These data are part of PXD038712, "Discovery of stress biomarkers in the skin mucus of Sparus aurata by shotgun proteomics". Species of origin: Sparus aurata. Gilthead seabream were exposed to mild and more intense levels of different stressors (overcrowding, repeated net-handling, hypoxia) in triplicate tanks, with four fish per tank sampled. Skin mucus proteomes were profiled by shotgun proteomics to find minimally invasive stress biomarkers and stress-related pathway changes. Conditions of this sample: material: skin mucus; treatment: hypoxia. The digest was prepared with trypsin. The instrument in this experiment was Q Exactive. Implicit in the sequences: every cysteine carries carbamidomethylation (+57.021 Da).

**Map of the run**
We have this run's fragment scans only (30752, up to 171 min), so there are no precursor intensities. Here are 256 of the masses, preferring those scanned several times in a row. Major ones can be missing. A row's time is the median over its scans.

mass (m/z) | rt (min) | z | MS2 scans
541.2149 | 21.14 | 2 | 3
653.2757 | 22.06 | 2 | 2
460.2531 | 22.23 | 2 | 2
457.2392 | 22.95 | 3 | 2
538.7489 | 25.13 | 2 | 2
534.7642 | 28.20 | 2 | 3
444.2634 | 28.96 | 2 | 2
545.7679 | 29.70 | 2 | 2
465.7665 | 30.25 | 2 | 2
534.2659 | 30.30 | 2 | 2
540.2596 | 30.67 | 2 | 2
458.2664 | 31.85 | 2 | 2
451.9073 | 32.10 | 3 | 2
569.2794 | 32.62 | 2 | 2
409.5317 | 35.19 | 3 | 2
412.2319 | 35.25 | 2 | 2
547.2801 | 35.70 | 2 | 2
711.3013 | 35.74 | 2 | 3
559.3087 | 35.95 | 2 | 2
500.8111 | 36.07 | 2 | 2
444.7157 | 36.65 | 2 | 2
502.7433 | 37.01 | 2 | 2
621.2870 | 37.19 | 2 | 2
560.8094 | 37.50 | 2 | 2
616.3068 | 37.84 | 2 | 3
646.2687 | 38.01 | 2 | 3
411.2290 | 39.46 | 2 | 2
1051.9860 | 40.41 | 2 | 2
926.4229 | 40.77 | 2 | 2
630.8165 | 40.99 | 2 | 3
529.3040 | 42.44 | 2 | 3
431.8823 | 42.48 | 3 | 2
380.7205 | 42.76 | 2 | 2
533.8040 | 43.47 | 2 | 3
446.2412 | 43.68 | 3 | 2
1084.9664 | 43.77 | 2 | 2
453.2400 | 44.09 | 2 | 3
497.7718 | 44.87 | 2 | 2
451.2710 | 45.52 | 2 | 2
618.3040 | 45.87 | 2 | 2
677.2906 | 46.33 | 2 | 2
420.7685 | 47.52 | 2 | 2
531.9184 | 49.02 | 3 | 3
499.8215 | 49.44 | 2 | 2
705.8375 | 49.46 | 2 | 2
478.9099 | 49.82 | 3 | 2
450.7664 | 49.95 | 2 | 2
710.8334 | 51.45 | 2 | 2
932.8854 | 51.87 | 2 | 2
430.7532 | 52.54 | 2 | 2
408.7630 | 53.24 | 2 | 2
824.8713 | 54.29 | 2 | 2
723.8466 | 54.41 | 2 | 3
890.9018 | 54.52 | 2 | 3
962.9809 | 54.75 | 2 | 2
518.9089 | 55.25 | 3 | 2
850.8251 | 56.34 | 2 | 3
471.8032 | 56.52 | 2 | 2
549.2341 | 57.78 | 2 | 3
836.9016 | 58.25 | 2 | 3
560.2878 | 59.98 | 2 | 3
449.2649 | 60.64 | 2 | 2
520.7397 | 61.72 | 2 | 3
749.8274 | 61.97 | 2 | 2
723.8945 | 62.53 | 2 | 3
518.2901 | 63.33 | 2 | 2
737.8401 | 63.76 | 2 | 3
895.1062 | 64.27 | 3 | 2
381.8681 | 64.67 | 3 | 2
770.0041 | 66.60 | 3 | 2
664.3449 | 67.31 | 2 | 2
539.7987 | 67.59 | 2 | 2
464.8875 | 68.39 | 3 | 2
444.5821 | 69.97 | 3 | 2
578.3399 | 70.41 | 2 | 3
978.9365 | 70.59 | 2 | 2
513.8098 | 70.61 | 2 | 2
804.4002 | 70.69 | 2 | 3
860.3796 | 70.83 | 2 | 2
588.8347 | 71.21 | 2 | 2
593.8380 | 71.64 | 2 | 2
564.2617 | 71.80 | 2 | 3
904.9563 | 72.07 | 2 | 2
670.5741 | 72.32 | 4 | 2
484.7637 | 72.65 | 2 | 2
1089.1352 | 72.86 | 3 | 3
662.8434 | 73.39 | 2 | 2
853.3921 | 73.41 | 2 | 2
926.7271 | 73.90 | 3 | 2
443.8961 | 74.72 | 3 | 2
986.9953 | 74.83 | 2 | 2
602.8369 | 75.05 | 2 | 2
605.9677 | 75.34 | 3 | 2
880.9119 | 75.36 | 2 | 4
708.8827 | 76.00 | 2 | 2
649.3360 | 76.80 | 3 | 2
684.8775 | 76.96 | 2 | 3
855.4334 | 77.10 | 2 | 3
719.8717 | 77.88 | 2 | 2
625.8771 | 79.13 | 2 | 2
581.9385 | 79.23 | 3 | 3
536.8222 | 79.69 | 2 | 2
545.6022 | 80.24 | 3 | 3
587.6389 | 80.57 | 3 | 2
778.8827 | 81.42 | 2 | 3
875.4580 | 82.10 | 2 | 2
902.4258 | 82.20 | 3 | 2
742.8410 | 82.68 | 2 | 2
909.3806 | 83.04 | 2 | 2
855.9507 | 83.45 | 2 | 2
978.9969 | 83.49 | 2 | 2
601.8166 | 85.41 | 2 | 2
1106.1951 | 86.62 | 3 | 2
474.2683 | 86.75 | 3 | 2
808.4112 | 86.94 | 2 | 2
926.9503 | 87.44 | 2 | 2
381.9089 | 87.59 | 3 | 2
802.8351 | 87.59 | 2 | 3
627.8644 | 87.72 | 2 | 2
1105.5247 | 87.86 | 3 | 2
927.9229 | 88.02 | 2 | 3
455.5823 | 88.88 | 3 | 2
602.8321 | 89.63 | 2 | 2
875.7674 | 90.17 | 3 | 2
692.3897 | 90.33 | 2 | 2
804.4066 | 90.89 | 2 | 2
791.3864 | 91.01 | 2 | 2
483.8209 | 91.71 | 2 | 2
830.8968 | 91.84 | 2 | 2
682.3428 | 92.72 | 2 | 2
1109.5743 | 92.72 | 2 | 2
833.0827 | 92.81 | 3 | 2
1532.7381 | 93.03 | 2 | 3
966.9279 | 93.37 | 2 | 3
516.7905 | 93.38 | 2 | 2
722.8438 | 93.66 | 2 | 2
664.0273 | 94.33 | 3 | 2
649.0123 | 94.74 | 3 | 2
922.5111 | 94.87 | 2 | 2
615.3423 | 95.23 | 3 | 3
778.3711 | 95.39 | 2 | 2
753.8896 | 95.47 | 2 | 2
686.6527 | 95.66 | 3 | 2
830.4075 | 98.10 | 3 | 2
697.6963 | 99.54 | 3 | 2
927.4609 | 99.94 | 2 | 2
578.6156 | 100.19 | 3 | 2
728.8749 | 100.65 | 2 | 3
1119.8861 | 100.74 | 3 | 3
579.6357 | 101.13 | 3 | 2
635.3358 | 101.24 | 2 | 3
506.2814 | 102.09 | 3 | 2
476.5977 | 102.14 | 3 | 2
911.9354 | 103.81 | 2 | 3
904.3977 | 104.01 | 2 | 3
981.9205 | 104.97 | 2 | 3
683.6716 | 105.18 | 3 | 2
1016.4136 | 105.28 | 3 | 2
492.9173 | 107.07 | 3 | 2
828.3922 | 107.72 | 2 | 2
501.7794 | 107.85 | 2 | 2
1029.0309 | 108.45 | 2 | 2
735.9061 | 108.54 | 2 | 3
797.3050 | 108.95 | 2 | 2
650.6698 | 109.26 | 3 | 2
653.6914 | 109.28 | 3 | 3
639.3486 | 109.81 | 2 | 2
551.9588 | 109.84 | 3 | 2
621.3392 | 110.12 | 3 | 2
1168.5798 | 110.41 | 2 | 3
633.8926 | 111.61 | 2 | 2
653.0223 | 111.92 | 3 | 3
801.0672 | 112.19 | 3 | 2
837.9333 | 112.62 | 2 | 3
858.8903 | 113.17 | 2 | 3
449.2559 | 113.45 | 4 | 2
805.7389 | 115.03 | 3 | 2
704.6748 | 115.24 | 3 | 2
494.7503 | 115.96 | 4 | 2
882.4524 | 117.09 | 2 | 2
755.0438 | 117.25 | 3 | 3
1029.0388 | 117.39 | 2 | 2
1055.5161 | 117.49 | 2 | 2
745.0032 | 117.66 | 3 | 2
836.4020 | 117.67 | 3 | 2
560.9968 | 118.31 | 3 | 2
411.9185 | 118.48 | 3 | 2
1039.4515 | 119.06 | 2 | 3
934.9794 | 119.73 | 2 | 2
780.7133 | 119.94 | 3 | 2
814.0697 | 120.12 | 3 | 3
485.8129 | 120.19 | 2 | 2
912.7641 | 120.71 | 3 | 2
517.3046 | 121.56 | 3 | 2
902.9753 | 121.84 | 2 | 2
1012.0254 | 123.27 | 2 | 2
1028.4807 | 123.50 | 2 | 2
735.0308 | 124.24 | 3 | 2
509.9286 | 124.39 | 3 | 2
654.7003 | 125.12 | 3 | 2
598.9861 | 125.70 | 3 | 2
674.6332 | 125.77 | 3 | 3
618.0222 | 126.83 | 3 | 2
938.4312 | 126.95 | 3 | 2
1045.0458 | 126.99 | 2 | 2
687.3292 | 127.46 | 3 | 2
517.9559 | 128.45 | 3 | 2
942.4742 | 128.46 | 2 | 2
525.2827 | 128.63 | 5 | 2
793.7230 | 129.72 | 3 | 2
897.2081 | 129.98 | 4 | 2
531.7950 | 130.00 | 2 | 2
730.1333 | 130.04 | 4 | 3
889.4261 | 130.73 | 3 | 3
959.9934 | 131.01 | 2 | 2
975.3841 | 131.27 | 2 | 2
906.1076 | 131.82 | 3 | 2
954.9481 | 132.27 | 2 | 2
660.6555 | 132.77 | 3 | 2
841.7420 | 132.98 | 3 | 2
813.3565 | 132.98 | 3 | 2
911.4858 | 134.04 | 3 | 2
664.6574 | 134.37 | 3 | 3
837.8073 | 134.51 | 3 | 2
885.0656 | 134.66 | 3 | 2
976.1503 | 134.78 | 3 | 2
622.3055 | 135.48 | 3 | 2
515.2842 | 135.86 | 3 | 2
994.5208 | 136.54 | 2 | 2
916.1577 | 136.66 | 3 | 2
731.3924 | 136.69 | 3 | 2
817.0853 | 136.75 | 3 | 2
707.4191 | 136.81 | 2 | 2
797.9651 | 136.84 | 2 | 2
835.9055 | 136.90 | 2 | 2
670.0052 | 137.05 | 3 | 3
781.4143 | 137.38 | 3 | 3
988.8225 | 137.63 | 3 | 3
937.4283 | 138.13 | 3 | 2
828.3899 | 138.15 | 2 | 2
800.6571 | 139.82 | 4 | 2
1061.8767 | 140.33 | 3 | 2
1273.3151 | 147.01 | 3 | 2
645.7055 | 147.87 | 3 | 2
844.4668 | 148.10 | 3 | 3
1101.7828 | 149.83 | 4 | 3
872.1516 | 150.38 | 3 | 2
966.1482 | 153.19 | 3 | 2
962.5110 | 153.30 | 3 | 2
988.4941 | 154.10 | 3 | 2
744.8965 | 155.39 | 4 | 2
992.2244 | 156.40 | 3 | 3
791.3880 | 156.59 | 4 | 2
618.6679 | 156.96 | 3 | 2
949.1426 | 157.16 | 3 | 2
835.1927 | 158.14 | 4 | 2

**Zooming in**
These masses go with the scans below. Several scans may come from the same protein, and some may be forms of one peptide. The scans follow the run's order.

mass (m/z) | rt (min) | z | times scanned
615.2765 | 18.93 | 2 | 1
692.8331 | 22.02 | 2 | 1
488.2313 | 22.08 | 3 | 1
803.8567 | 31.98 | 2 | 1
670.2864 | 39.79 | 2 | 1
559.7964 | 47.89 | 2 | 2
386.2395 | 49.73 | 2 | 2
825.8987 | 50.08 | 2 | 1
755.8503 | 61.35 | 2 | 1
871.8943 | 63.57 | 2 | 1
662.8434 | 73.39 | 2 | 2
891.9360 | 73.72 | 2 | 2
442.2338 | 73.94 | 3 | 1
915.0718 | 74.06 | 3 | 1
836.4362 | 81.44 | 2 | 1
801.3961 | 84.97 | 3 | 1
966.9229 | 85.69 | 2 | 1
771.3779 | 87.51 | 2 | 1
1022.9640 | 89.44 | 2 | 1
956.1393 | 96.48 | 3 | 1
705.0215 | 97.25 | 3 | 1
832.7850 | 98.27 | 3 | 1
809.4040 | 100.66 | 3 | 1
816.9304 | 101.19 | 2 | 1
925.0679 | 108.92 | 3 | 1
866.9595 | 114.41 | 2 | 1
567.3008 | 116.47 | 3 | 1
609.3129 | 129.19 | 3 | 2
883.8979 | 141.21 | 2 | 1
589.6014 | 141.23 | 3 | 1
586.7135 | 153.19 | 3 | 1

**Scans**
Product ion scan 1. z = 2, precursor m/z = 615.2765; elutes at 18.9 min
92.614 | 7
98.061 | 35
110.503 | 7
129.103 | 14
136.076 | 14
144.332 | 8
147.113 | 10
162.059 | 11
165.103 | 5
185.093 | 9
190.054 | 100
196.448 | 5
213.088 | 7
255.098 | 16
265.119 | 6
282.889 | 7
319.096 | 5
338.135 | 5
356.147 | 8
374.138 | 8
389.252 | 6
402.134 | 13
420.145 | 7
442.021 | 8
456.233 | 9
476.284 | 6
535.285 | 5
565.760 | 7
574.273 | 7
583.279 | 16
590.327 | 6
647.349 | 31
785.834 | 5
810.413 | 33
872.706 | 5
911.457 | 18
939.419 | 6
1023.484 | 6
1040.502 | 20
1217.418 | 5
Hits:
- [Acetyl]-M[Oxidation]ETYGNSNKK	0.99
Fragment annotation: 129.103 y1-18; 136.076 imm. Y; 147.113 y1; 162.059 a1; 190.054 b1; 255.098 b2-64; 265.119 TY internal; 319.096 b2; 356.147 b3-64; 389.252 y3; 402.134 b3-18; 420.145 b3; 456.233 y8^2+; 476.284 y4; 583.279 p-64^2+; 590.327 y5; 647.349 y6; 810.413 y7; 911.457 y8; 1023.484 y9-17; 1040.502 y9

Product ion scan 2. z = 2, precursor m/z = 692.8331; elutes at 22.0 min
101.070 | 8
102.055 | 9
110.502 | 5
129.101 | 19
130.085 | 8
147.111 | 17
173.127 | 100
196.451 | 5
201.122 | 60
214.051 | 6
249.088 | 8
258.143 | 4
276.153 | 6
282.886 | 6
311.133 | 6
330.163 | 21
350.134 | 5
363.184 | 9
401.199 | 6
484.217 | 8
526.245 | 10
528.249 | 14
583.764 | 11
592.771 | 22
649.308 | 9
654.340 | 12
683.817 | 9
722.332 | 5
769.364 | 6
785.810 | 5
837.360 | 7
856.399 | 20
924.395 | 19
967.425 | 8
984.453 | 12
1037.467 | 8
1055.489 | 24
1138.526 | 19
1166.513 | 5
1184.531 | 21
Hits:
- SLEAQSDKYSEK	0.99
Fragment annotation: 101.070 imm. Q; 102.055 imm. E; 129.101 y1-18; 130.085 y1-17; 147.111 y1; 173.127 a2; 201.122 b2; 258.143 y2-18; 276.153 y2; 330.163 b3; 363.184 y3; 401.199 b4; 484.217 y8-17^2+; 526.245 y4; 528.249 y9^2+; 583.764 y10-18^2+; 592.771 y10^2+; 649.308 y11^2+; 654.340 y5; 683.817 p-18^2+; 769.364 y6; 856.399 y7; 967.425 y8-17; 984.453 y8; 1055.489 y9; 1166.513 y10-18; 1184.531 y10
Likely co-fragmented peptide: TM[Oxidation]TLSDSTNTGSR, charge 2, m/z 693.81; its peaks: 249.088 b2; 350.134 b3; 722.332 y7; 837.360 y8; 924.395 y9; 1138.526 y11

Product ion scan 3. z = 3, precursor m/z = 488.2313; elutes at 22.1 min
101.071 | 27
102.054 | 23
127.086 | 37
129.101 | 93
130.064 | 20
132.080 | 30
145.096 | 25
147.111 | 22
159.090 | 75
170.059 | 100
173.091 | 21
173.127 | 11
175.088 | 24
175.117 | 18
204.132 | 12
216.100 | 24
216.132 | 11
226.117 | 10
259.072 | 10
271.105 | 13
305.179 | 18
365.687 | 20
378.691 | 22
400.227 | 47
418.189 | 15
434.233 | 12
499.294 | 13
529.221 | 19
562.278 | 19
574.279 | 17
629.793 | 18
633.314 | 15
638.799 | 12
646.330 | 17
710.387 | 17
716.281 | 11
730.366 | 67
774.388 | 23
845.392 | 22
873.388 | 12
Hits:
- WESSKDPAEQTGK	0.99
Fragment annotation: 101.071 imm. Q; 102.054 imm. E; 129.101 y1-18; 147.111 y1; 159.090 imm. W; 204.132 y2; 305.179 y3; 365.687 y7^2+; 418.189 SSKD internal; 562.278 y5; 574.279 y11^2+; 629.793 y12-18^2+; 633.314 y6; 638.799 y12^2+; 716.281 b6-17; 730.366 y7; 845.392 y8
Likely co-fragmented peptide: AMQM[Oxidation]VPQR, charge 2, m/z 488.74; its peaks: 175.117 y1; 400.227 y3; 499.294 y4; 646.330 y5; 774.388 y6

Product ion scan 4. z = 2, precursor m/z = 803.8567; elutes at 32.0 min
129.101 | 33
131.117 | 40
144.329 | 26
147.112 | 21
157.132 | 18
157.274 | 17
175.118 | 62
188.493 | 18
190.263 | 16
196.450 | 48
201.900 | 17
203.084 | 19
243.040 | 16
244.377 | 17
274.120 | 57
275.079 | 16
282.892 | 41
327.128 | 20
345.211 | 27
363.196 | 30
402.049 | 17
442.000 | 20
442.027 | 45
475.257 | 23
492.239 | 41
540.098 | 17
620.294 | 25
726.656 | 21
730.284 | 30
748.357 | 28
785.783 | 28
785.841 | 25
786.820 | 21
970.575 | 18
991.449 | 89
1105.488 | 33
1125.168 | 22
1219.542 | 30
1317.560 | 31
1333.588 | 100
Hits:
- ICNNNWGQQESTR	0.99
Fragment annotation: 175.118 y1; 274.120 b2; 275.079 CN internal; 363.196 y3; 492.239 y4; 620.294 y5; 748.357 y6; 991.449 y8; 1105.488 y9; 1219.542 y10; 1333.588 y11

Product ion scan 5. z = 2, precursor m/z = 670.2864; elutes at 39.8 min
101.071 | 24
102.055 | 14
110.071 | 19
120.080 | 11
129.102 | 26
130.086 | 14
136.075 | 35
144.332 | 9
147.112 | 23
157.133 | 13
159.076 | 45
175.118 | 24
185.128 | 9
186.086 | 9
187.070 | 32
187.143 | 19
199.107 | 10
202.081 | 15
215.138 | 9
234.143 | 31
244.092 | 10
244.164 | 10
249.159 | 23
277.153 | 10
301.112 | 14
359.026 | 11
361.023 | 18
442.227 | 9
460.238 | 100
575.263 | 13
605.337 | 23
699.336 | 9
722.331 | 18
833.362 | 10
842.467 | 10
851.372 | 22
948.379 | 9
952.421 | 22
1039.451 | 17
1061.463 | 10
Hits:
- DANSTEFDPESK	0.99
Fragment annotation: 102.055 imm. E; 120.080 imm. F; 129.102 y1-18; 130.086 y1-17; 147.112 y1; 159.076 a2; 186.086 AN internal; 187.070 b2; 202.081 NS internal; 234.143 y2; 301.112 b3; 442.227 y4-18; 460.238 y4; 575.263 y5; 722.331 y6; 833.362 y7-18; 851.372 y7; 952.421 y8; 1039.451 y9

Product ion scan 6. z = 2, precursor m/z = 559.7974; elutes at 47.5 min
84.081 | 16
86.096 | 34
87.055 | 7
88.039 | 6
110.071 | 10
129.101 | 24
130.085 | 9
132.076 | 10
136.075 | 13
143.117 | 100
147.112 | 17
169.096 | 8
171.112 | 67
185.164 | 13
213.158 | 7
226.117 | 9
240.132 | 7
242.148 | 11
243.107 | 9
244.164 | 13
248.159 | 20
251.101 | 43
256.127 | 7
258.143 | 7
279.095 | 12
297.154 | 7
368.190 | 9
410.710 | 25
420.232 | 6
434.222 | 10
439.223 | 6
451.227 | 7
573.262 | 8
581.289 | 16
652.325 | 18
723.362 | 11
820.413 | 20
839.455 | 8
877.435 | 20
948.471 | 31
Hits:
- GLAGESGNKGTK	0.90
Fragment annotation: 84.081 imm. K-17; 86.096 imm. L/I; 87.055 imm. N; 129.101 y1-18; 130.085 y1-17; 143.117 a2; 147.112 y1; 171.112 b2; 242.148 b3; 248.159 y2; 410.710 y8^2+; 439.223 y9^2+; 820.413 y8; 877.435 y9; 948.471 y10

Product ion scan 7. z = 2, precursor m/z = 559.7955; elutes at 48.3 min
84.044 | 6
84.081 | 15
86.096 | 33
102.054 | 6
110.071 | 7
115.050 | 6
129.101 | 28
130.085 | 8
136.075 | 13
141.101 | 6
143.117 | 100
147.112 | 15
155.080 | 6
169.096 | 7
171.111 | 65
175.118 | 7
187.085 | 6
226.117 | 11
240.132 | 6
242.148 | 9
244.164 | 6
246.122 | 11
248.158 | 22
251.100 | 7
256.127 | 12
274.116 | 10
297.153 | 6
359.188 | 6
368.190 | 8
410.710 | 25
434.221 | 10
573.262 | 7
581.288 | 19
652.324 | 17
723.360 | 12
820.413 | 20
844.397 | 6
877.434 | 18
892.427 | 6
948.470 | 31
The same precursor as scan 6. Shared peaks include scan 6's b2, b3, y1, y2, y8, y8^2+, y9 and y10.
Hits:
- GLAGESGNKGTK	0.90
Fragment annotation: 84.044 imm. E-18; 84.081 imm. K-17; 86.096 imm. L/I; 102.054 imm. E; 129.101 y1-18; 130.085 y1-17; 143.117 a2; 147.112 y1; 171.111 b2; 242.148 b3; 248.158 y2; 410.710 y8^2+; 820.413 y8; 877.434 y9; 948.470 y10

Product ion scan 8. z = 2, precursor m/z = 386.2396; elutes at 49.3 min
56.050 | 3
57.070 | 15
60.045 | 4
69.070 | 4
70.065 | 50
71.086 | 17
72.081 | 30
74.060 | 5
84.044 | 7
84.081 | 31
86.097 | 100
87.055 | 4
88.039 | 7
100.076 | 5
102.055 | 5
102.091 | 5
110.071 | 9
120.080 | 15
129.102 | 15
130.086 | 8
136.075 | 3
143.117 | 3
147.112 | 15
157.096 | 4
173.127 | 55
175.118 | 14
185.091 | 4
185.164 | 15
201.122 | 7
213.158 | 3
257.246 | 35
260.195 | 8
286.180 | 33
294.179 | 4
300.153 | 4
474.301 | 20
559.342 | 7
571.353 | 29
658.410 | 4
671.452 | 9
Hits:
- SIPSVLR	0.65
- another sequence or form	0.35
Fragment annotation: 60.045 a1; 70.065 imm. P; 72.081 imm. V; 86.097 imm. L/I; 157.096 PS-28 internal; 173.127 a2; 175.118 y1; 185.091 PS internal; 185.164 VL-28 internal; 201.122 b2; 213.158 VL internal; 286.180 y5^2+; 474.301 y4; 571.353 y5

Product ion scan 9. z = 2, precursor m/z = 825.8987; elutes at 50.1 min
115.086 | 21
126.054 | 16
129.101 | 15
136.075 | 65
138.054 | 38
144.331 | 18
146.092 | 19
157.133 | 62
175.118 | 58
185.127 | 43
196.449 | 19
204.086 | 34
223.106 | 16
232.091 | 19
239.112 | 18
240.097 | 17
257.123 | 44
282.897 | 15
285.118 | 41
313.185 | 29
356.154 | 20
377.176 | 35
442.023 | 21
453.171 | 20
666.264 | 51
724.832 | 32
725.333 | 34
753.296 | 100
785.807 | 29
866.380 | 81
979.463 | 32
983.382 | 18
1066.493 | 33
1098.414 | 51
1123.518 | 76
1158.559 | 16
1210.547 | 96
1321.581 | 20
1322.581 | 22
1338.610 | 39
Hits:
- ALQQSGSLLSSSDSDR	0.99
Fragment annotation: 157.133 a2; 175.118 y1; 185.127 b2; 232.091 SGS internal; 257.123 QQ internal; 313.185 b3; 377.176 y3; 666.264 y6; 724.832 y14-18^2+; 725.333 y14-18^2+ M+1; 753.296 y7; 866.380 y8; 979.463 y9; 1066.493 y10; 1123.518 y11; 1210.547 y12; 1321.581 y13-17; 1322.581 y13-17 M+1; 1338.610 y13

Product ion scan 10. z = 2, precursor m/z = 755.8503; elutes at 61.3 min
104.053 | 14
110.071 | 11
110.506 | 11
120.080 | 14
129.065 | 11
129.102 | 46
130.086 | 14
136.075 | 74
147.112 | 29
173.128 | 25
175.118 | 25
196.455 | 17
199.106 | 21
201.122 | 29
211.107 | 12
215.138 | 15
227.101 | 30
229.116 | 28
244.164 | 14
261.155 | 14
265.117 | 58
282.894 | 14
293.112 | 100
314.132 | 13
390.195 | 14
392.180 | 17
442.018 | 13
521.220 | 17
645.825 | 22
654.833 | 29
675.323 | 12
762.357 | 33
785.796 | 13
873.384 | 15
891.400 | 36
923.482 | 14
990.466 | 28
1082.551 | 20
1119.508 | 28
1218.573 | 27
Hits:
- YEVEVESGLDENK	0.99
Fragment annotation: 129.102 y1-18; 130.086 y1-17; 136.075 imm. Y; 147.112 y1; 201.122 EV-28 internal; 211.107 EV-18 internal; 229.116 EV internal; 261.155 y2; 265.117 a2; 293.112 b2; 390.195 y3; 392.180 b3; 521.220 b4; 675.323 y6; 762.357 y7; 873.384 y8-18; 891.400 y8; 990.466 y9; 1119.508 y10; 1218.573 y11

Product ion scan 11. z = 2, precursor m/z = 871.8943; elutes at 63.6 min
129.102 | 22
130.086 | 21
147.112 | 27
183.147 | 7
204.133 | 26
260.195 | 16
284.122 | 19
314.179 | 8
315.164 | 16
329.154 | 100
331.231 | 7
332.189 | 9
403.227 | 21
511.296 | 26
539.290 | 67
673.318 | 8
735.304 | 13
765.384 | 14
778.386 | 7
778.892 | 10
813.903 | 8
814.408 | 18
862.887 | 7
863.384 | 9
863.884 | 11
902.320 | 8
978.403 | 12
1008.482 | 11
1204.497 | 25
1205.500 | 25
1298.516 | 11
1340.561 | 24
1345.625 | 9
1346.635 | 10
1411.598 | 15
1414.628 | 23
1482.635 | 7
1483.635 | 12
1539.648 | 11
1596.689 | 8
Hits:
- RGDPIPEGWGCDAQGK	0.90
Fragment annotation: 129.102 y1-18; 130.086 y1-17; 147.112 y1; 204.133 y2; 314.179 y3-18; 315.164 y3-17; 329.154 b3; 332.189 y3; 403.227 y4; 511.296 a5; 539.290 b5; 735.304 y7; 765.384 b7; 862.887 p-18^2+; 863.384 p-17^2+; 863.884 p-17^2+ M+1; 978.403 y9; 1008.482 b9; 1204.497 y11; 1205.500 y11 M+1; 1340.561 b12; 1411.598 b13; 1414.628 y13; 1539.648 b14
Likely co-fragmented peptide: DAPLPCDREEDIAIK, charge 2, m/z 871.43; its peaks: 260.195 y2; 284.122 b3; 331.231 y3; 1298.516 b11; 1345.625 y11; 1482.635 b13

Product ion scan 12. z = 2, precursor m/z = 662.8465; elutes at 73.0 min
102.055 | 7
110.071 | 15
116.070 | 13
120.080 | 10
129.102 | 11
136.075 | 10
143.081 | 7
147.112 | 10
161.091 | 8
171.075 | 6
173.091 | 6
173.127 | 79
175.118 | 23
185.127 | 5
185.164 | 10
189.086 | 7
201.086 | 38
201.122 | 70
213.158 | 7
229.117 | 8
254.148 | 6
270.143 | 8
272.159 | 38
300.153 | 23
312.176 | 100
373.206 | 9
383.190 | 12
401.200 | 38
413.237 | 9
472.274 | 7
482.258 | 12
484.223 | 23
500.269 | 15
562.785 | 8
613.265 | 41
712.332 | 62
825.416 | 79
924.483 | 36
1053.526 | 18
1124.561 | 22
Hits:
- SLAEVLVEGDHR	0.99
Fragment annotation: 102.055 imm. E; 110.071 imm. H; 173.091 AE-28 internal; 173.127 a2; 175.118 y1; 185.127 LA internal; 185.164 VL-28 internal; 201.086 AE internal; 201.122 b2; 213.158 VL internal; 229.117 EV internal; 254.148 b3-18; 272.159 b3; 300.153 AEV internal; 312.176 y2; 373.206 a4; 383.190 b4-18; 401.200 b4; 413.237 LAEV internal; 472.274 a5; 482.258 b5-18; 484.223 y4; 500.269 b5; 562.785 y10^2+; 613.265 y5; 712.332 y6; 825.416 y7; 924.483 y8; 1053.526 y9; 1124.561 y10

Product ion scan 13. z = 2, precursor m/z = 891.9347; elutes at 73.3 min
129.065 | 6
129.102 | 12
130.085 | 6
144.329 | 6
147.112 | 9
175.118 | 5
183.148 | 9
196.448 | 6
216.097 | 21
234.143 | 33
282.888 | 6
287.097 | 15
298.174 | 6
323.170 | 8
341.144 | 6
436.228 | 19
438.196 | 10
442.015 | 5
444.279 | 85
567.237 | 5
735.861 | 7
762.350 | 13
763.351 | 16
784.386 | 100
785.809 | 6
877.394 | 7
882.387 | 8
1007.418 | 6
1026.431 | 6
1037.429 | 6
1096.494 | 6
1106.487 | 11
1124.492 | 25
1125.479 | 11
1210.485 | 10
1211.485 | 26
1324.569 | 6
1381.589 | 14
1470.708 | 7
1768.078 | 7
Hits:
- TNPPQDEGWNTVPISK	0.90
Fragment annotation: 129.102 y1-18; 130.085 y1-17; 147.112 y1; 216.097 b2; 234.143 y2; 298.174 TVP internal; 323.170 PPQ internal; 341.144 PQD internal; 438.196 PPQD internal; 444.279 y4; 567.237 PPQDE internal; 735.861 y13^2+; 784.386 y14^2+; 1007.418 b9-18; 1470.708 y13
Likely co-fragmented peptide: GDNLGLSSCNPNDGFGR, charge 2, m/z 890.39; its peaks: 175.118 y1; 287.097 b3; 436.228 y4; 762.350 y7; 1210.485 y11

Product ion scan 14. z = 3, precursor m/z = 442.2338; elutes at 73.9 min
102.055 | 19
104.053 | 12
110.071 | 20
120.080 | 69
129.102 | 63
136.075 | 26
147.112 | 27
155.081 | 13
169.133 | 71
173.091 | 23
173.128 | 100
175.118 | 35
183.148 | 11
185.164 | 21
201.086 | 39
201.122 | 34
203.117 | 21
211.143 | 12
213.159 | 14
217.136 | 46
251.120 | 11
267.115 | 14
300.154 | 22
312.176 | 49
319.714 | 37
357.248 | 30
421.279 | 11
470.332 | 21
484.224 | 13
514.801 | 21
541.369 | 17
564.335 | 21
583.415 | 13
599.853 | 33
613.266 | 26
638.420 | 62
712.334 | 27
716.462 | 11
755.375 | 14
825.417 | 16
Same neutral mass as scan 12, at another charge. Shared peaks include scan 12's b2, y1, y2, y4, y5, y6 and y7.
Hits:
- SLAEVLVEGDHR	0.99
Fragment annotation: 102.055 imm. E; 110.071 imm. H; 173.128 a2; 175.118 y1; 201.122 b2; 300.154 AEV internal; 312.176 y2; 484.224 y4; 613.266 y5; 712.334 y6; 825.417 y7

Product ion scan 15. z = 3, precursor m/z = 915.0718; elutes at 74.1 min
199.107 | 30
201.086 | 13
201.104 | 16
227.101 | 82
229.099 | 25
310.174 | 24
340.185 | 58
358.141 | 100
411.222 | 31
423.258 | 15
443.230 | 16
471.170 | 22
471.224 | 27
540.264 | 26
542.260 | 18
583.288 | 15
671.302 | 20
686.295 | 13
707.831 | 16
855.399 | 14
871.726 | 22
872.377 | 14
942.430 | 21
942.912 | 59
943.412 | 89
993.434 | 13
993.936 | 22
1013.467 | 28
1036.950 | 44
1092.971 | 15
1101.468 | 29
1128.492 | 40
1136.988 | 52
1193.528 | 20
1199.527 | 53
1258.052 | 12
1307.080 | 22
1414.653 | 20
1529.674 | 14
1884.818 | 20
Hits:
- MPELAESTPEEDSKADASNSACLYK	0.99
Fragment annotation: 199.107 TP internal; 201.086 AE internal; 201.104 a2; 227.101 PE internal; 229.099 b2; 310.174 y2; 340.185 PEL internal; 358.141 b3; 411.222 PELA internal; 423.258 y3; 443.230 a4; 471.170 PEED internal; 471.224 b4; 540.264 PELAE internal; 542.260 b5; 583.288 y4; 671.302 b6; 686.295 PEEDSK internal; 707.831 y13^2+; 855.399 y7; 942.430 y8; 942.912 y17^2+; 943.412 y17^2+ M+1; 993.434 y18^2+; 993.936 y18^2+ M+1; 1013.467 y9; 1036.950 y19^2+; 1101.468 y20^2+; 1128.492 y10; 1136.988 y21^2+; 1193.528 y22^2+; 1199.527 y11; 1258.052 y23^2+; 1414.653 y13; 1529.674 y14; 1884.818 y17

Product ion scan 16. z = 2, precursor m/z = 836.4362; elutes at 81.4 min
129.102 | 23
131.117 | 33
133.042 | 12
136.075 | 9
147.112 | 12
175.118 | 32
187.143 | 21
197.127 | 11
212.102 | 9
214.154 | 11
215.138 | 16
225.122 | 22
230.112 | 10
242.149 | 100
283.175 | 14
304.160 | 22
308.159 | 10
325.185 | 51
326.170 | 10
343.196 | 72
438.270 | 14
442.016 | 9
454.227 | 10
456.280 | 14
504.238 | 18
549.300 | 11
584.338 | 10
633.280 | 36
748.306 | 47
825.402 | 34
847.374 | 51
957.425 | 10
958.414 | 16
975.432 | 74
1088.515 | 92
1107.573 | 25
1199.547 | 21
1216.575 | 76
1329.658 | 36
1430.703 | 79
Hits:
- IQTLQLQVDEAEER	0.90
Fragment annotation: 175.118 y1; 187.143 TL-28 internal; 197.127 TL-18 internal; 212.102 QT-18 internal; 214.154 a2; 215.138 TL internal; 225.122 b2-17; 230.112 QT internal; 242.149 b2; 304.160 y2; 325.185 b3-18; 326.170 b3-17; 343.196 b3; 438.270 b4-18; 456.280 b4; 504.238 y4; 584.338 b5; 633.280 y5; 748.306 y6; 847.374 y7; 957.425 y8-18; 958.414 y8-17; 975.432 y8; 1088.515 y9; 1199.547 y10-17; 1216.575 y10; 1329.658 y11; 1430.703 y12

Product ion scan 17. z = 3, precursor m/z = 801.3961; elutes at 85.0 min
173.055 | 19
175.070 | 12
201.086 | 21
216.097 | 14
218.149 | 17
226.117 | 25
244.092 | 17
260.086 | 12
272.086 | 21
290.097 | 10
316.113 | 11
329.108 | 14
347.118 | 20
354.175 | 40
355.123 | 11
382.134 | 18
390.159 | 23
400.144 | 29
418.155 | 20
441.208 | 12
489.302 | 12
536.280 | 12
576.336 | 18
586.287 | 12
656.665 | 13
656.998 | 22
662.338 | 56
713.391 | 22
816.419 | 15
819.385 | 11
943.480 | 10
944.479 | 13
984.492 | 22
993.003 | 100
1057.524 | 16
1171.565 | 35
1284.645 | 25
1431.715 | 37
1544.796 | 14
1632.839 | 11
Hits:
- SSDGAPGAQSLFLNNTEHSASLAK	0.90
Fragment annotation: 173.055 DG internal; 175.070 b2; 216.097 QS internal; 218.149 y2; 226.117 GAP internal; 244.092 DGA internal; 260.086 SDG internal; 272.086 b3-18; 290.097 b3; 329.108 b4-18; 347.118 b4; 354.175 PGAQ internal; 390.159 a5; 400.144 b5-18; 418.155 b5; 441.208 PGAQS internal; 489.302 y5; 576.336 y6; 586.287 y11^2+; 713.391 y7; 816.419 y15^2+; 943.480 y9; 944.479 y18^2+; 984.492 y19-17^2+; 993.003 y19^2+; 1057.524 y10; 1171.565 y11; 1284.645 y12; 1431.715 y13; 1544.796 y14

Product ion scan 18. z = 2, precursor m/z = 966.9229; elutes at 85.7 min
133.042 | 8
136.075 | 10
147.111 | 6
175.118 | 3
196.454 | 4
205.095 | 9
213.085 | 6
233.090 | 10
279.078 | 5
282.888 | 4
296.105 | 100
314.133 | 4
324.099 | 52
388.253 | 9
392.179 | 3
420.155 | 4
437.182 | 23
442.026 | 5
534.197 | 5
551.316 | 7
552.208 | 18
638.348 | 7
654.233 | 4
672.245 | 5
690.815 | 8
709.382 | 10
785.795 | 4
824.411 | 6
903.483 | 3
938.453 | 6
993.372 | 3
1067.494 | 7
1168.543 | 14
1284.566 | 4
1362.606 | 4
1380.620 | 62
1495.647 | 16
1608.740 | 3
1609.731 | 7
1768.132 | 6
Hits: no confident match

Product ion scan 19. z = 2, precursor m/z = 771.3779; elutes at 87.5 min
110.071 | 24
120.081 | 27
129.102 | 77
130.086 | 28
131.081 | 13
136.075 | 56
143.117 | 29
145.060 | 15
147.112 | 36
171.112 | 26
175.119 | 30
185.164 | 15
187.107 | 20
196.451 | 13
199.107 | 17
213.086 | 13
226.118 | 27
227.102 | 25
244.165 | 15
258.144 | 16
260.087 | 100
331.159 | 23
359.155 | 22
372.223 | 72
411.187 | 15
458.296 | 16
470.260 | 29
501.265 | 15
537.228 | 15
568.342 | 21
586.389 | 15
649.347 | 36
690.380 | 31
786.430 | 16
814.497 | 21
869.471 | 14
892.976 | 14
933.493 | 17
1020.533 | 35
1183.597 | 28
Hits:
- SGDVYSFSVVEPQK	0.99
Fragment annotation: 120.081 imm. F; 129.102 y1-18; 130.086 y1-17; 136.075 imm. Y; 145.060 b2; 147.112 y1; 187.107 SV internal; 199.107 EP-28 internal; 226.118 PQ internal; 227.102 EP internal; 258.144 y2-17; 260.087 b3; 331.159 a4; 359.155 b4; 372.223 y3; 501.265 y4; 786.430 y7; 933.493 y8; 1020.533 y9; 1183.597 y10

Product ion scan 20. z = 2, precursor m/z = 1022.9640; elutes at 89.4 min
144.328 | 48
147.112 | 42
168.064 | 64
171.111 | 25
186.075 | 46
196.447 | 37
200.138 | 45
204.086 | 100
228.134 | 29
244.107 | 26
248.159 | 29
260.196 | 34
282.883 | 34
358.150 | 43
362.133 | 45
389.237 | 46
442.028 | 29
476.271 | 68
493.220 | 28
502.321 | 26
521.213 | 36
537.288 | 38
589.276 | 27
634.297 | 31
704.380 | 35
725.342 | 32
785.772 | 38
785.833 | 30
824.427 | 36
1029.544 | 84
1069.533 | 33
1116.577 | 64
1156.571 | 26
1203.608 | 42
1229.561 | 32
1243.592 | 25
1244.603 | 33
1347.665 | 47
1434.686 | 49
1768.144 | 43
Hits:
- DTYSGSSGSSSPEVDISELK	0.99
Fragment annotation: 147.112 y1; 260.196 y2; 362.133 b3-18; 389.237 y3; 476.271 y4; 704.380 y6; 1029.544 y9; 1116.577 y10; 1203.608 y11; 1347.665 y13; 1434.686 y14

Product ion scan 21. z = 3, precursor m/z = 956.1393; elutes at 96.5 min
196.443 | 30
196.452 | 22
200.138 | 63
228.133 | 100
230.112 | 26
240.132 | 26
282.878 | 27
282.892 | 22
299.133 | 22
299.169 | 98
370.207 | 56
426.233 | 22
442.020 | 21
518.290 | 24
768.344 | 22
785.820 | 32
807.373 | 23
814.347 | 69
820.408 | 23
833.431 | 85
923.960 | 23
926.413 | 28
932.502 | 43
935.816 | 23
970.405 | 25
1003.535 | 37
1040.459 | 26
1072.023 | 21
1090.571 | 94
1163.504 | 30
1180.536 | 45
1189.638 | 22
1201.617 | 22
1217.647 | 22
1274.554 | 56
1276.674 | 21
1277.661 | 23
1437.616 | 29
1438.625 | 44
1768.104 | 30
Hits:
- NIAAPSTSVSSASGMTQSVSAVSVETAAQK	0.90
Fragment annotation: 200.138 a2; 228.133 b2; 230.112 TQ internal; 240.132 AAP internal; 299.169 b3; 370.207 b4; 518.290 y5; 833.431 y8; 932.502 y9; 1003.535 y10; 1090.571 y11; 1189.638 y12; 1276.674 y13

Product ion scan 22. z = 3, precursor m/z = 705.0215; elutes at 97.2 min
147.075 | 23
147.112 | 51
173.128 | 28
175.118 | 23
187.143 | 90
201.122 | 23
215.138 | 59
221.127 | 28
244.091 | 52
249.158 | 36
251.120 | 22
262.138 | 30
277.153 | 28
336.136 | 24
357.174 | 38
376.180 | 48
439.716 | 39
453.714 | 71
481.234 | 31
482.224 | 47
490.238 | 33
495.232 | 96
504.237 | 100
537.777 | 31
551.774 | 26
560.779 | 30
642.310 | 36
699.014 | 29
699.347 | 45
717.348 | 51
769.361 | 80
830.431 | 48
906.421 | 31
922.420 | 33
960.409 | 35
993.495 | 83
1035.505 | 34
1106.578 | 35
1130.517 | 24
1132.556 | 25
Hits:
- [Acetyl]-MDIRPNHTIYINNINDK	0.99
Fragment annotation: 147.112 y1; 187.143 TI-28 internal; 215.138 TI internal; 249.158 IY-28 internal; 262.138 y2; 277.153 IY internal; 376.180 y3; 453.714 b7^2+; 495.232 b8-18^2+; 504.237 b8^2+; 551.774 b9-18^2+; 560.779 b9^2+; 642.310 b10^2+; 699.014 p-18^3+; 699.347 p-17^3+; 717.348 y6; 769.361 b6; 830.431 y7; 906.421 b7; 993.495 y8; 1106.578 y9

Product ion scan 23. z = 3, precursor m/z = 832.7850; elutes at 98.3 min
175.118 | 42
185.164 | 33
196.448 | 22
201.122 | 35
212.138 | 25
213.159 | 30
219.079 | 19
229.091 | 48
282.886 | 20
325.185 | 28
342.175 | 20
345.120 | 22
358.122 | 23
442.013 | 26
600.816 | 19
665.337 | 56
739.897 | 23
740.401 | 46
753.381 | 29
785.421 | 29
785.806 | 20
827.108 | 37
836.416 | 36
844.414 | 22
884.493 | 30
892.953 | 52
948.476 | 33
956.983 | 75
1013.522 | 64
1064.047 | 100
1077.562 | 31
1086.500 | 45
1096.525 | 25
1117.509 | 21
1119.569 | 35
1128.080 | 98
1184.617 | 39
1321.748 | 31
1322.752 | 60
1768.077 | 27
Hits:
- KIQTLQLQVDEAEERELAVQR	0.99
Fragment annotation: 175.118 y1; 600.816 y10^2+; 665.337 y11^2+; 739.897 b13-18^2+; 827.108 p-17^3+; 836.416 y14^2+; 892.953 y15^2+; 948.476 y16-17^2+; 956.983 y16^2+; 1013.522 y17^2+; 1064.047 y18^2+; 1119.569 y19-17^2+; 1128.080 y19^2+; 1184.617 y20^2+

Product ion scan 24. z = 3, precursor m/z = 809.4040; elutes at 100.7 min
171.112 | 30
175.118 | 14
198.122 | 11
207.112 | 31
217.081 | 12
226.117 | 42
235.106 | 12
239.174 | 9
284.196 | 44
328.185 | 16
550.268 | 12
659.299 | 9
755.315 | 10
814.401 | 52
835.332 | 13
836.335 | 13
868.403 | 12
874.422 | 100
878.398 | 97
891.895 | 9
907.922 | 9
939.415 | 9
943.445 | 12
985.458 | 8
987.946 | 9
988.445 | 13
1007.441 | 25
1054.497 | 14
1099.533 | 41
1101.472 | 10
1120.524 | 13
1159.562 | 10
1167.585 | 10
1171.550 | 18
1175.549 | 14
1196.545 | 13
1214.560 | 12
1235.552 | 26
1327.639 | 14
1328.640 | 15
Hits:
- ENFCNIHVSLIPQPNTTGEQK	0.60
- another sequence or form	0.40
Fragment annotation: 550.268 y10^2+; 874.422 y8; 985.458 y9-17; 1099.533 y10; 1101.472 b9; 1196.545 b10-18; 1214.560 b10; 1327.639 b11; 1328.640 b11 M+1

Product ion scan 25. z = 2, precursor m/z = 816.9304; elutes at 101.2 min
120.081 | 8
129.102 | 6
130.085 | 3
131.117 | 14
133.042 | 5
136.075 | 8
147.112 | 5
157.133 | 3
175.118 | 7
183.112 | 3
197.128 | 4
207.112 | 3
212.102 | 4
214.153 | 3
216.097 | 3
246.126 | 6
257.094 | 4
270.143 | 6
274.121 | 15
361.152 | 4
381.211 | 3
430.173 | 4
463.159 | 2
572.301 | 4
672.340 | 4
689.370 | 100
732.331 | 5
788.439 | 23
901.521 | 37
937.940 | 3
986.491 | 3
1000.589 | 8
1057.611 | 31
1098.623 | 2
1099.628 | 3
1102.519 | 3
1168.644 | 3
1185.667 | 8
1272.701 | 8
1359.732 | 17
Hits:
- LCSSQGVLVPGGFGVR	0.99
Fragment annotation: 120.081 imm. F; 133.042 imm. C(cam); 175.118 y1; 197.128 VP internal; 212.102 PGG internal; 216.097 SQ internal; 246.126 a2; 274.121 b2; 361.152 b3; 430.173 b4-18; 463.159 CSSQ internal; 672.340 y7-17; 689.370 y7; 732.331 b7; 788.439 y8; 901.521 y9; 1000.589 y10; 1057.611 y11; 1168.644 y12-17; 1185.667 y12; 1272.701 y13; 1359.732 y14

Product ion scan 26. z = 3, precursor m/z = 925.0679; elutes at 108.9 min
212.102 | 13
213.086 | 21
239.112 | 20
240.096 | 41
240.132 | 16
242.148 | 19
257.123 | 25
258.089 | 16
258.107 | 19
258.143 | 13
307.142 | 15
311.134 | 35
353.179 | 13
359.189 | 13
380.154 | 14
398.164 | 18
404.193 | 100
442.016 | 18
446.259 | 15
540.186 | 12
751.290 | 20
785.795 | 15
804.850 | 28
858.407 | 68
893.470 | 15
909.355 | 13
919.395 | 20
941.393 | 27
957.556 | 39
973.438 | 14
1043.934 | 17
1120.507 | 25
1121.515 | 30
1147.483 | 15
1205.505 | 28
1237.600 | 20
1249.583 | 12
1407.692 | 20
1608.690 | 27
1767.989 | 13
Hits:
- QQASCLGFSGEPDFEFDPNKDPCK	0.90
Fragment annotation: 212.102 PN internal; 213.086 PD internal; 239.112 b2-18; 240.096 b2-17; 257.123 b2; 258.089 PC internal; 307.142 y2; 311.134 b3-17; 398.164 b4-17; 404.193 y3; 751.290 PDFEFD internal; 804.850 y13^2+; 858.407 y7; 919.395 p-17^3+; 941.393 y16^2+; 973.438 y8; 1120.507 y9; 1121.515 y9 M+1; 1147.483 b11-18; 1608.690 y13

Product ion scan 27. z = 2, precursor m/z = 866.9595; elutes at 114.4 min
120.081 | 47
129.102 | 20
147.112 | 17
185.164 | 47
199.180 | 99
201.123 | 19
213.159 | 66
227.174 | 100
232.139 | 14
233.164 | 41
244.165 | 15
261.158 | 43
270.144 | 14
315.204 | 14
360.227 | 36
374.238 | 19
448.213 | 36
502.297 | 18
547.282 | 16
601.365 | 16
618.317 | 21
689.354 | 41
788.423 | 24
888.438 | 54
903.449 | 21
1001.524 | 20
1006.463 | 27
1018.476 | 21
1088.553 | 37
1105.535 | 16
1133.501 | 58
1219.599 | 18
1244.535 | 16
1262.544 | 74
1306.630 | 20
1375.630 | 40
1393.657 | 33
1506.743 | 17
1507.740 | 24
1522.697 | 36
Hits:
- IILSSMSLGDDVQLNK	0.99
Fragment annotation: 129.102 y1-18; 147.112 y1; 199.180 a2; 201.123 LS internal; 227.174 b2; 261.158 y2; 374.238 y3; 502.297 y4; 601.365 y5; 888.438 y8; 1001.524 y9; 1088.553 y10; 1219.599 y11; 1306.630 y12; 1393.657 y13; 1506.743 y14; 1507.740 y14 M+1

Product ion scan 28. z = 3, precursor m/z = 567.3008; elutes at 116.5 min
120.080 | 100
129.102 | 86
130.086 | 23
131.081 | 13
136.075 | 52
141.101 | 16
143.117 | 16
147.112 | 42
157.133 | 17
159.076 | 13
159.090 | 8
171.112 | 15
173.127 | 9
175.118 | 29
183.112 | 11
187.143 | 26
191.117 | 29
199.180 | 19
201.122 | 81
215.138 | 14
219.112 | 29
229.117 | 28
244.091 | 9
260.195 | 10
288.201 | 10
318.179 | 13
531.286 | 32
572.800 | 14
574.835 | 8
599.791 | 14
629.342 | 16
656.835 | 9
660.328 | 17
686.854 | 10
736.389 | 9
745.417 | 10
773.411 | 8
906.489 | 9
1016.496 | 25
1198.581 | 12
Hits:
- DLVDLKDQLEDIQR	0.99
Fragment annotation: 175.118 y1; 201.122 a2; 229.117 b2; 531.286 y4; 572.800 y9^2+; 629.342 y10^2+; 660.328 y5; 686.854 y11^2+; 736.389 y12^2+; 773.411 y6; 1016.496 y8

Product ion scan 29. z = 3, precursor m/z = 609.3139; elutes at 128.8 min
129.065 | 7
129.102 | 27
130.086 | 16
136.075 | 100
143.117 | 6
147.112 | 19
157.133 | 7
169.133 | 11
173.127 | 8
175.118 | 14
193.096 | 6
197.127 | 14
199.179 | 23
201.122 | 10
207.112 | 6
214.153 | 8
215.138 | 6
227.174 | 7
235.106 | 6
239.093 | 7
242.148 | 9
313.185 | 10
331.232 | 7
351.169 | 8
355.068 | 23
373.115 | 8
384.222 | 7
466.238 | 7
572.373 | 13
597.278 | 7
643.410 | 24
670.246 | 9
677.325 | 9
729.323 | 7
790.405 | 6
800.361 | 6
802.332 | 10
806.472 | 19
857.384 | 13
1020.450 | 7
Hits:
- GSNHYGIAGYYALQALK	0.99
Fragment annotation: 129.065 AG internal; 129.102 y1-18; 130.086 y1-17; 136.075 imm. Y; 147.112 y1; 207.112 YA-28 internal; 214.153 LQ-28 internal; 235.106 YA internal; 242.148 LQ internal; 313.185 ALQ internal; 331.232 y3; 384.222 ALQA internal; 572.373 y5; 643.410 y6; 729.323 b7; 800.361 b8; 806.472 y7; 857.384 b9; 1020.450 b10

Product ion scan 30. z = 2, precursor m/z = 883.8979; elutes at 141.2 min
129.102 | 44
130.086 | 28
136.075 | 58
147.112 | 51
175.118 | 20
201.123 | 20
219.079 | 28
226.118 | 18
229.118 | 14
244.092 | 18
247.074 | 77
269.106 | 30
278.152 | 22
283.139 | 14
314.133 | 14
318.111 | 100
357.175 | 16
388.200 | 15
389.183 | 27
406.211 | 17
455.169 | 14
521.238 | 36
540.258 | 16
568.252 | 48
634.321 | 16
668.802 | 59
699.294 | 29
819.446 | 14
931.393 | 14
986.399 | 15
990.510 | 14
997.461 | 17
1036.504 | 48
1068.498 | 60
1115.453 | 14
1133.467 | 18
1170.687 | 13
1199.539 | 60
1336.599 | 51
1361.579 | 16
Hits:
- DMAIHMADTFIDQMK	0.99
Fragment annotation: 129.102 y1-18; 130.086 y1-17; 147.112 y1; 201.123 ID-28 internal; 219.079 a2; 229.118 ID internal; 244.092 DQ internal; 247.074 b2; 269.106 HM internal; 278.152 y2; 318.111 b3; 357.175 IDQ internal; 388.200 y3-18; 389.183 y3-17; 406.211 y3; 455.169 HMAD internal; 521.238 y4; 540.258 a5; 568.252 b5; 634.321 y5; 668.802 y11^2+; 699.294 b6; 986.399 b9; 997.461 y8; 1068.498 y9; 1115.453 b10-18; 1133.467 b10; 1199.539 y10; 1336.599 y11; 1361.579 b12

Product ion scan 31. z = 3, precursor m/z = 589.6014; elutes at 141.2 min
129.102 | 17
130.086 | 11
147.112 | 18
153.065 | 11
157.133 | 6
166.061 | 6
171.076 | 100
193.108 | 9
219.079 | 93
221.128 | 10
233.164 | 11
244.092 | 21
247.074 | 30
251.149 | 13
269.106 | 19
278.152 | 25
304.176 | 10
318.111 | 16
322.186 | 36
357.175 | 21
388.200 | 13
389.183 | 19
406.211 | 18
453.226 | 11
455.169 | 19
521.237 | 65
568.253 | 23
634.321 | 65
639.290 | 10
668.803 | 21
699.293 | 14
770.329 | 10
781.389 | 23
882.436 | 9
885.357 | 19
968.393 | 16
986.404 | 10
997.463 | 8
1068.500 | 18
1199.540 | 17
The same neutral mass as scan 30, in a different charge state and at about the same time. The peaks in common include scan 30's y2, y3, y4, y5, y8, y9, y10 and y11^2+.
Hits:
- DMAIHMADTFIDQMK	0.99
Fragment annotation: 129.102 y1-18; 130.086 y1-17; 147.112 y1; 219.079 a2; 244.092 DQ internal; 247.074 b2; 251.149 IH internal; 269.106 HM internal; 278.152 y2; 318.111 b3; 322.186 AIH internal; 357.175 IDQ internal; 388.200 y3-18; 389.183 y3-17; 406.211 y3; 453.226 MAIH internal; 455.169 HMAD internal; 521.237 y4; 568.253 b5; 634.321 y5; 668.803 y11^2+; 699.293 b6; 770.329 b7; 781.389 y6; 882.436 y7; 885.357 b8; 968.393 b9-18; 986.404 b9; 997.463 y8; 1068.500 y9; 1199.540 y10

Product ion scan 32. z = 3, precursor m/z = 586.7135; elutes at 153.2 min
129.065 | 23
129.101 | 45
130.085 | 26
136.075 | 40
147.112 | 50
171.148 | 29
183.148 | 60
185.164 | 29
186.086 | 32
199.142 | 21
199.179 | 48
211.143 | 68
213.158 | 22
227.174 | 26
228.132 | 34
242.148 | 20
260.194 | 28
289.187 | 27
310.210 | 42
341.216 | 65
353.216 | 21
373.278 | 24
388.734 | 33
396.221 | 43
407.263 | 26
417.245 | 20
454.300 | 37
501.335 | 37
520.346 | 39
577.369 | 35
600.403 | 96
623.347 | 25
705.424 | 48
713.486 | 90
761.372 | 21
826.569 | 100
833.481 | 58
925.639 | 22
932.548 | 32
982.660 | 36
Hits:
- PLVPLGQAGVLLVQILK	0.99
Fragment annotation: 129.065 AG internal; 129.101 y1-18; 130.085 y1-17; 147.112 y1; 183.148 a2; 185.164 LV-28 internal; 186.086 GQ internal; 199.179 LL-28 internal; 211.143 b2; 213.158 LV internal; 227.174 LL internal; 228.132 VQ internal; 242.148 QI internal; 260.194 y2; 310.210 b3; 341.216 LVQ internal; 373.278 y3; 396.221 PLGQ internal; 407.263 b4; 454.300 LLVQ internal; 501.335 y4; 520.346 b5; 577.369 b6; 600.403 y5; 705.424 b7; 713.486 y6; 826.569 y7; 833.481 b9; 925.639 y8; 932.548 b10; 982.660 y9

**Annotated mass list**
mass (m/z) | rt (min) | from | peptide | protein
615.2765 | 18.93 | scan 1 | [Acetyl]-M[Oxidation]ETYGNSNKK | PAPSS1
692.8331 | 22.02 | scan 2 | SLEAQSDKYSEK | tpm4b
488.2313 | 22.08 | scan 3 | WESSKDPAEQTGK | EIF4G1
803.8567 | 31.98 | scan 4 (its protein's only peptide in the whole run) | ICNNNWGQQESTR | Soluble scavenger receptor cysteine-rich domain-containing protein SSC5D (A0A671VY82) (rests on one peptide)
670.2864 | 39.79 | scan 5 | DANSTEFDPESK | a variant or close relative of CTPS1
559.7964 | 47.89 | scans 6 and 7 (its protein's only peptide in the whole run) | GLAGESGNKGTK | COL6A2 (rests on one peptide)
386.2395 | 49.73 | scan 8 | SIPSVLR (uncertain) | CTPS1, if the peptide is right
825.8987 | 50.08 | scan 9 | ALQQSGSLLSSSDSDR | EIF4G1
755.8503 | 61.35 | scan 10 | YEVEVESGLDENK | APAF1
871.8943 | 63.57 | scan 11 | RGDPIPEGWGCDAQGK | Uncharacterized oxidoreductase YjmC-like (A0A671UD72)
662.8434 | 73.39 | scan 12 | SLAEVLVEGDHR | Uncharacterized oxidoreductase YjmC-like (A0A671UD72)
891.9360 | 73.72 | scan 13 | TNPPQDEGWNTVPISK | EIF4G1
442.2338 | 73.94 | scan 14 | SLAEVLVEGDHR | Uncharacterized oxidoreductase YjmC-like (A0A671UD72)
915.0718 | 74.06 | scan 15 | MPELAESTPEEDSKADASNSACLYK | CAPG
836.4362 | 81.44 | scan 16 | IQTLQLQVDEAEER | tpm4b
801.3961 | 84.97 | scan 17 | SSDGAPGAQSLFLNNTEHSASLAK | RANBP3
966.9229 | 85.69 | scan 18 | unlabelled | -
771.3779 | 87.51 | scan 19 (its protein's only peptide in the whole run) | SGDVYSFSVVEPQK | WDR4 (rests on one peptide)
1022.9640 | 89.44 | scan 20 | DTYSGSSGSSSPEVDISELK | CTPS1
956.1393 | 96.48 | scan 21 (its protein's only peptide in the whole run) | NIAAPSTSVSSASGMTQSVSAVSVETAAQK | ZNF598 (rests on one peptide)
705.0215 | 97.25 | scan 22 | [Acetyl]-MDIRPNHTIYINNINDK | SNRPB2
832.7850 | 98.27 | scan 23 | KIQTLQLQVDEAEERELAVQR | tpm4b
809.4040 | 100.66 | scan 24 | ENFCNIHVSLIPQPNTTGEQK (uncertain) | CTPS1, if the peptide is right
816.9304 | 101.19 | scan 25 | LCSSQGVLVPGGFGVR | CTPS1
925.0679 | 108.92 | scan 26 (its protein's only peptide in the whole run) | QQASCLGFSGEPDFEFDPNKDPCK | Uncharacterized LOC115580777 (A0A671VUI5) (rests on one peptide)
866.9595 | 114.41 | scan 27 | IILSSMSLGDDVQLNK | EIF4G1
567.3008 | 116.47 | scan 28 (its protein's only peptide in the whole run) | DLVDLKDQLEDIQR | SLC35A4 upstream open reading frame protein-like (A0A671Y3R4) (rests on one peptide)
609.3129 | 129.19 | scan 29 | GSNHYGIAGYYALQALK | Uncharacterized oxidoreductase YjmC-like (A0A671UD72)
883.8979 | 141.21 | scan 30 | DMAIHMADTFIDQMK | CAPG
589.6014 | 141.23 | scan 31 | DMAIHMADTFIDQMK | CAPG
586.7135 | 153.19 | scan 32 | PLVPLGQAGVLLVQILK | EIF4G1

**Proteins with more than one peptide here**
- Scans 2, 16 and 23: 3 peptides of Tropomyosin 4b (tpm4b, A0A671YX44). These scans cover residues 13-33 and 170-181 of its 248 residues.
- Scans 3, 9, 13, 27 and 32: 5 peptides of Eukaryotic translation initiation factor 4 gamma, 1a (EIF4G1, A0A671UT41). These scans cover residues 839-854, 1192-1207, 1275-1290, 1554-1570 and 1755-1767 of its 1791 residues.
- Scans 5, 20 and 25: 3 peptides of CTP synthase (CTPS1, A0A671WKC8) or of its close relatives. Scans 8 and 24 may belong here too.
- Scans 11, 12, 14 and 29: 3 peptides of Uncharacterized oxidoreductase YjmC-like (LOC115587339, A0A671UD72). These scans cover residues 31-42, 116-132 and 194-209 of its 362 residues.
- Scans 15, 30 and 31: 2 peptides of Macrophage-capping protein (CAPG, A0A671VU84). These scans cover residues 241-265 and 319-333 of its 361 residues.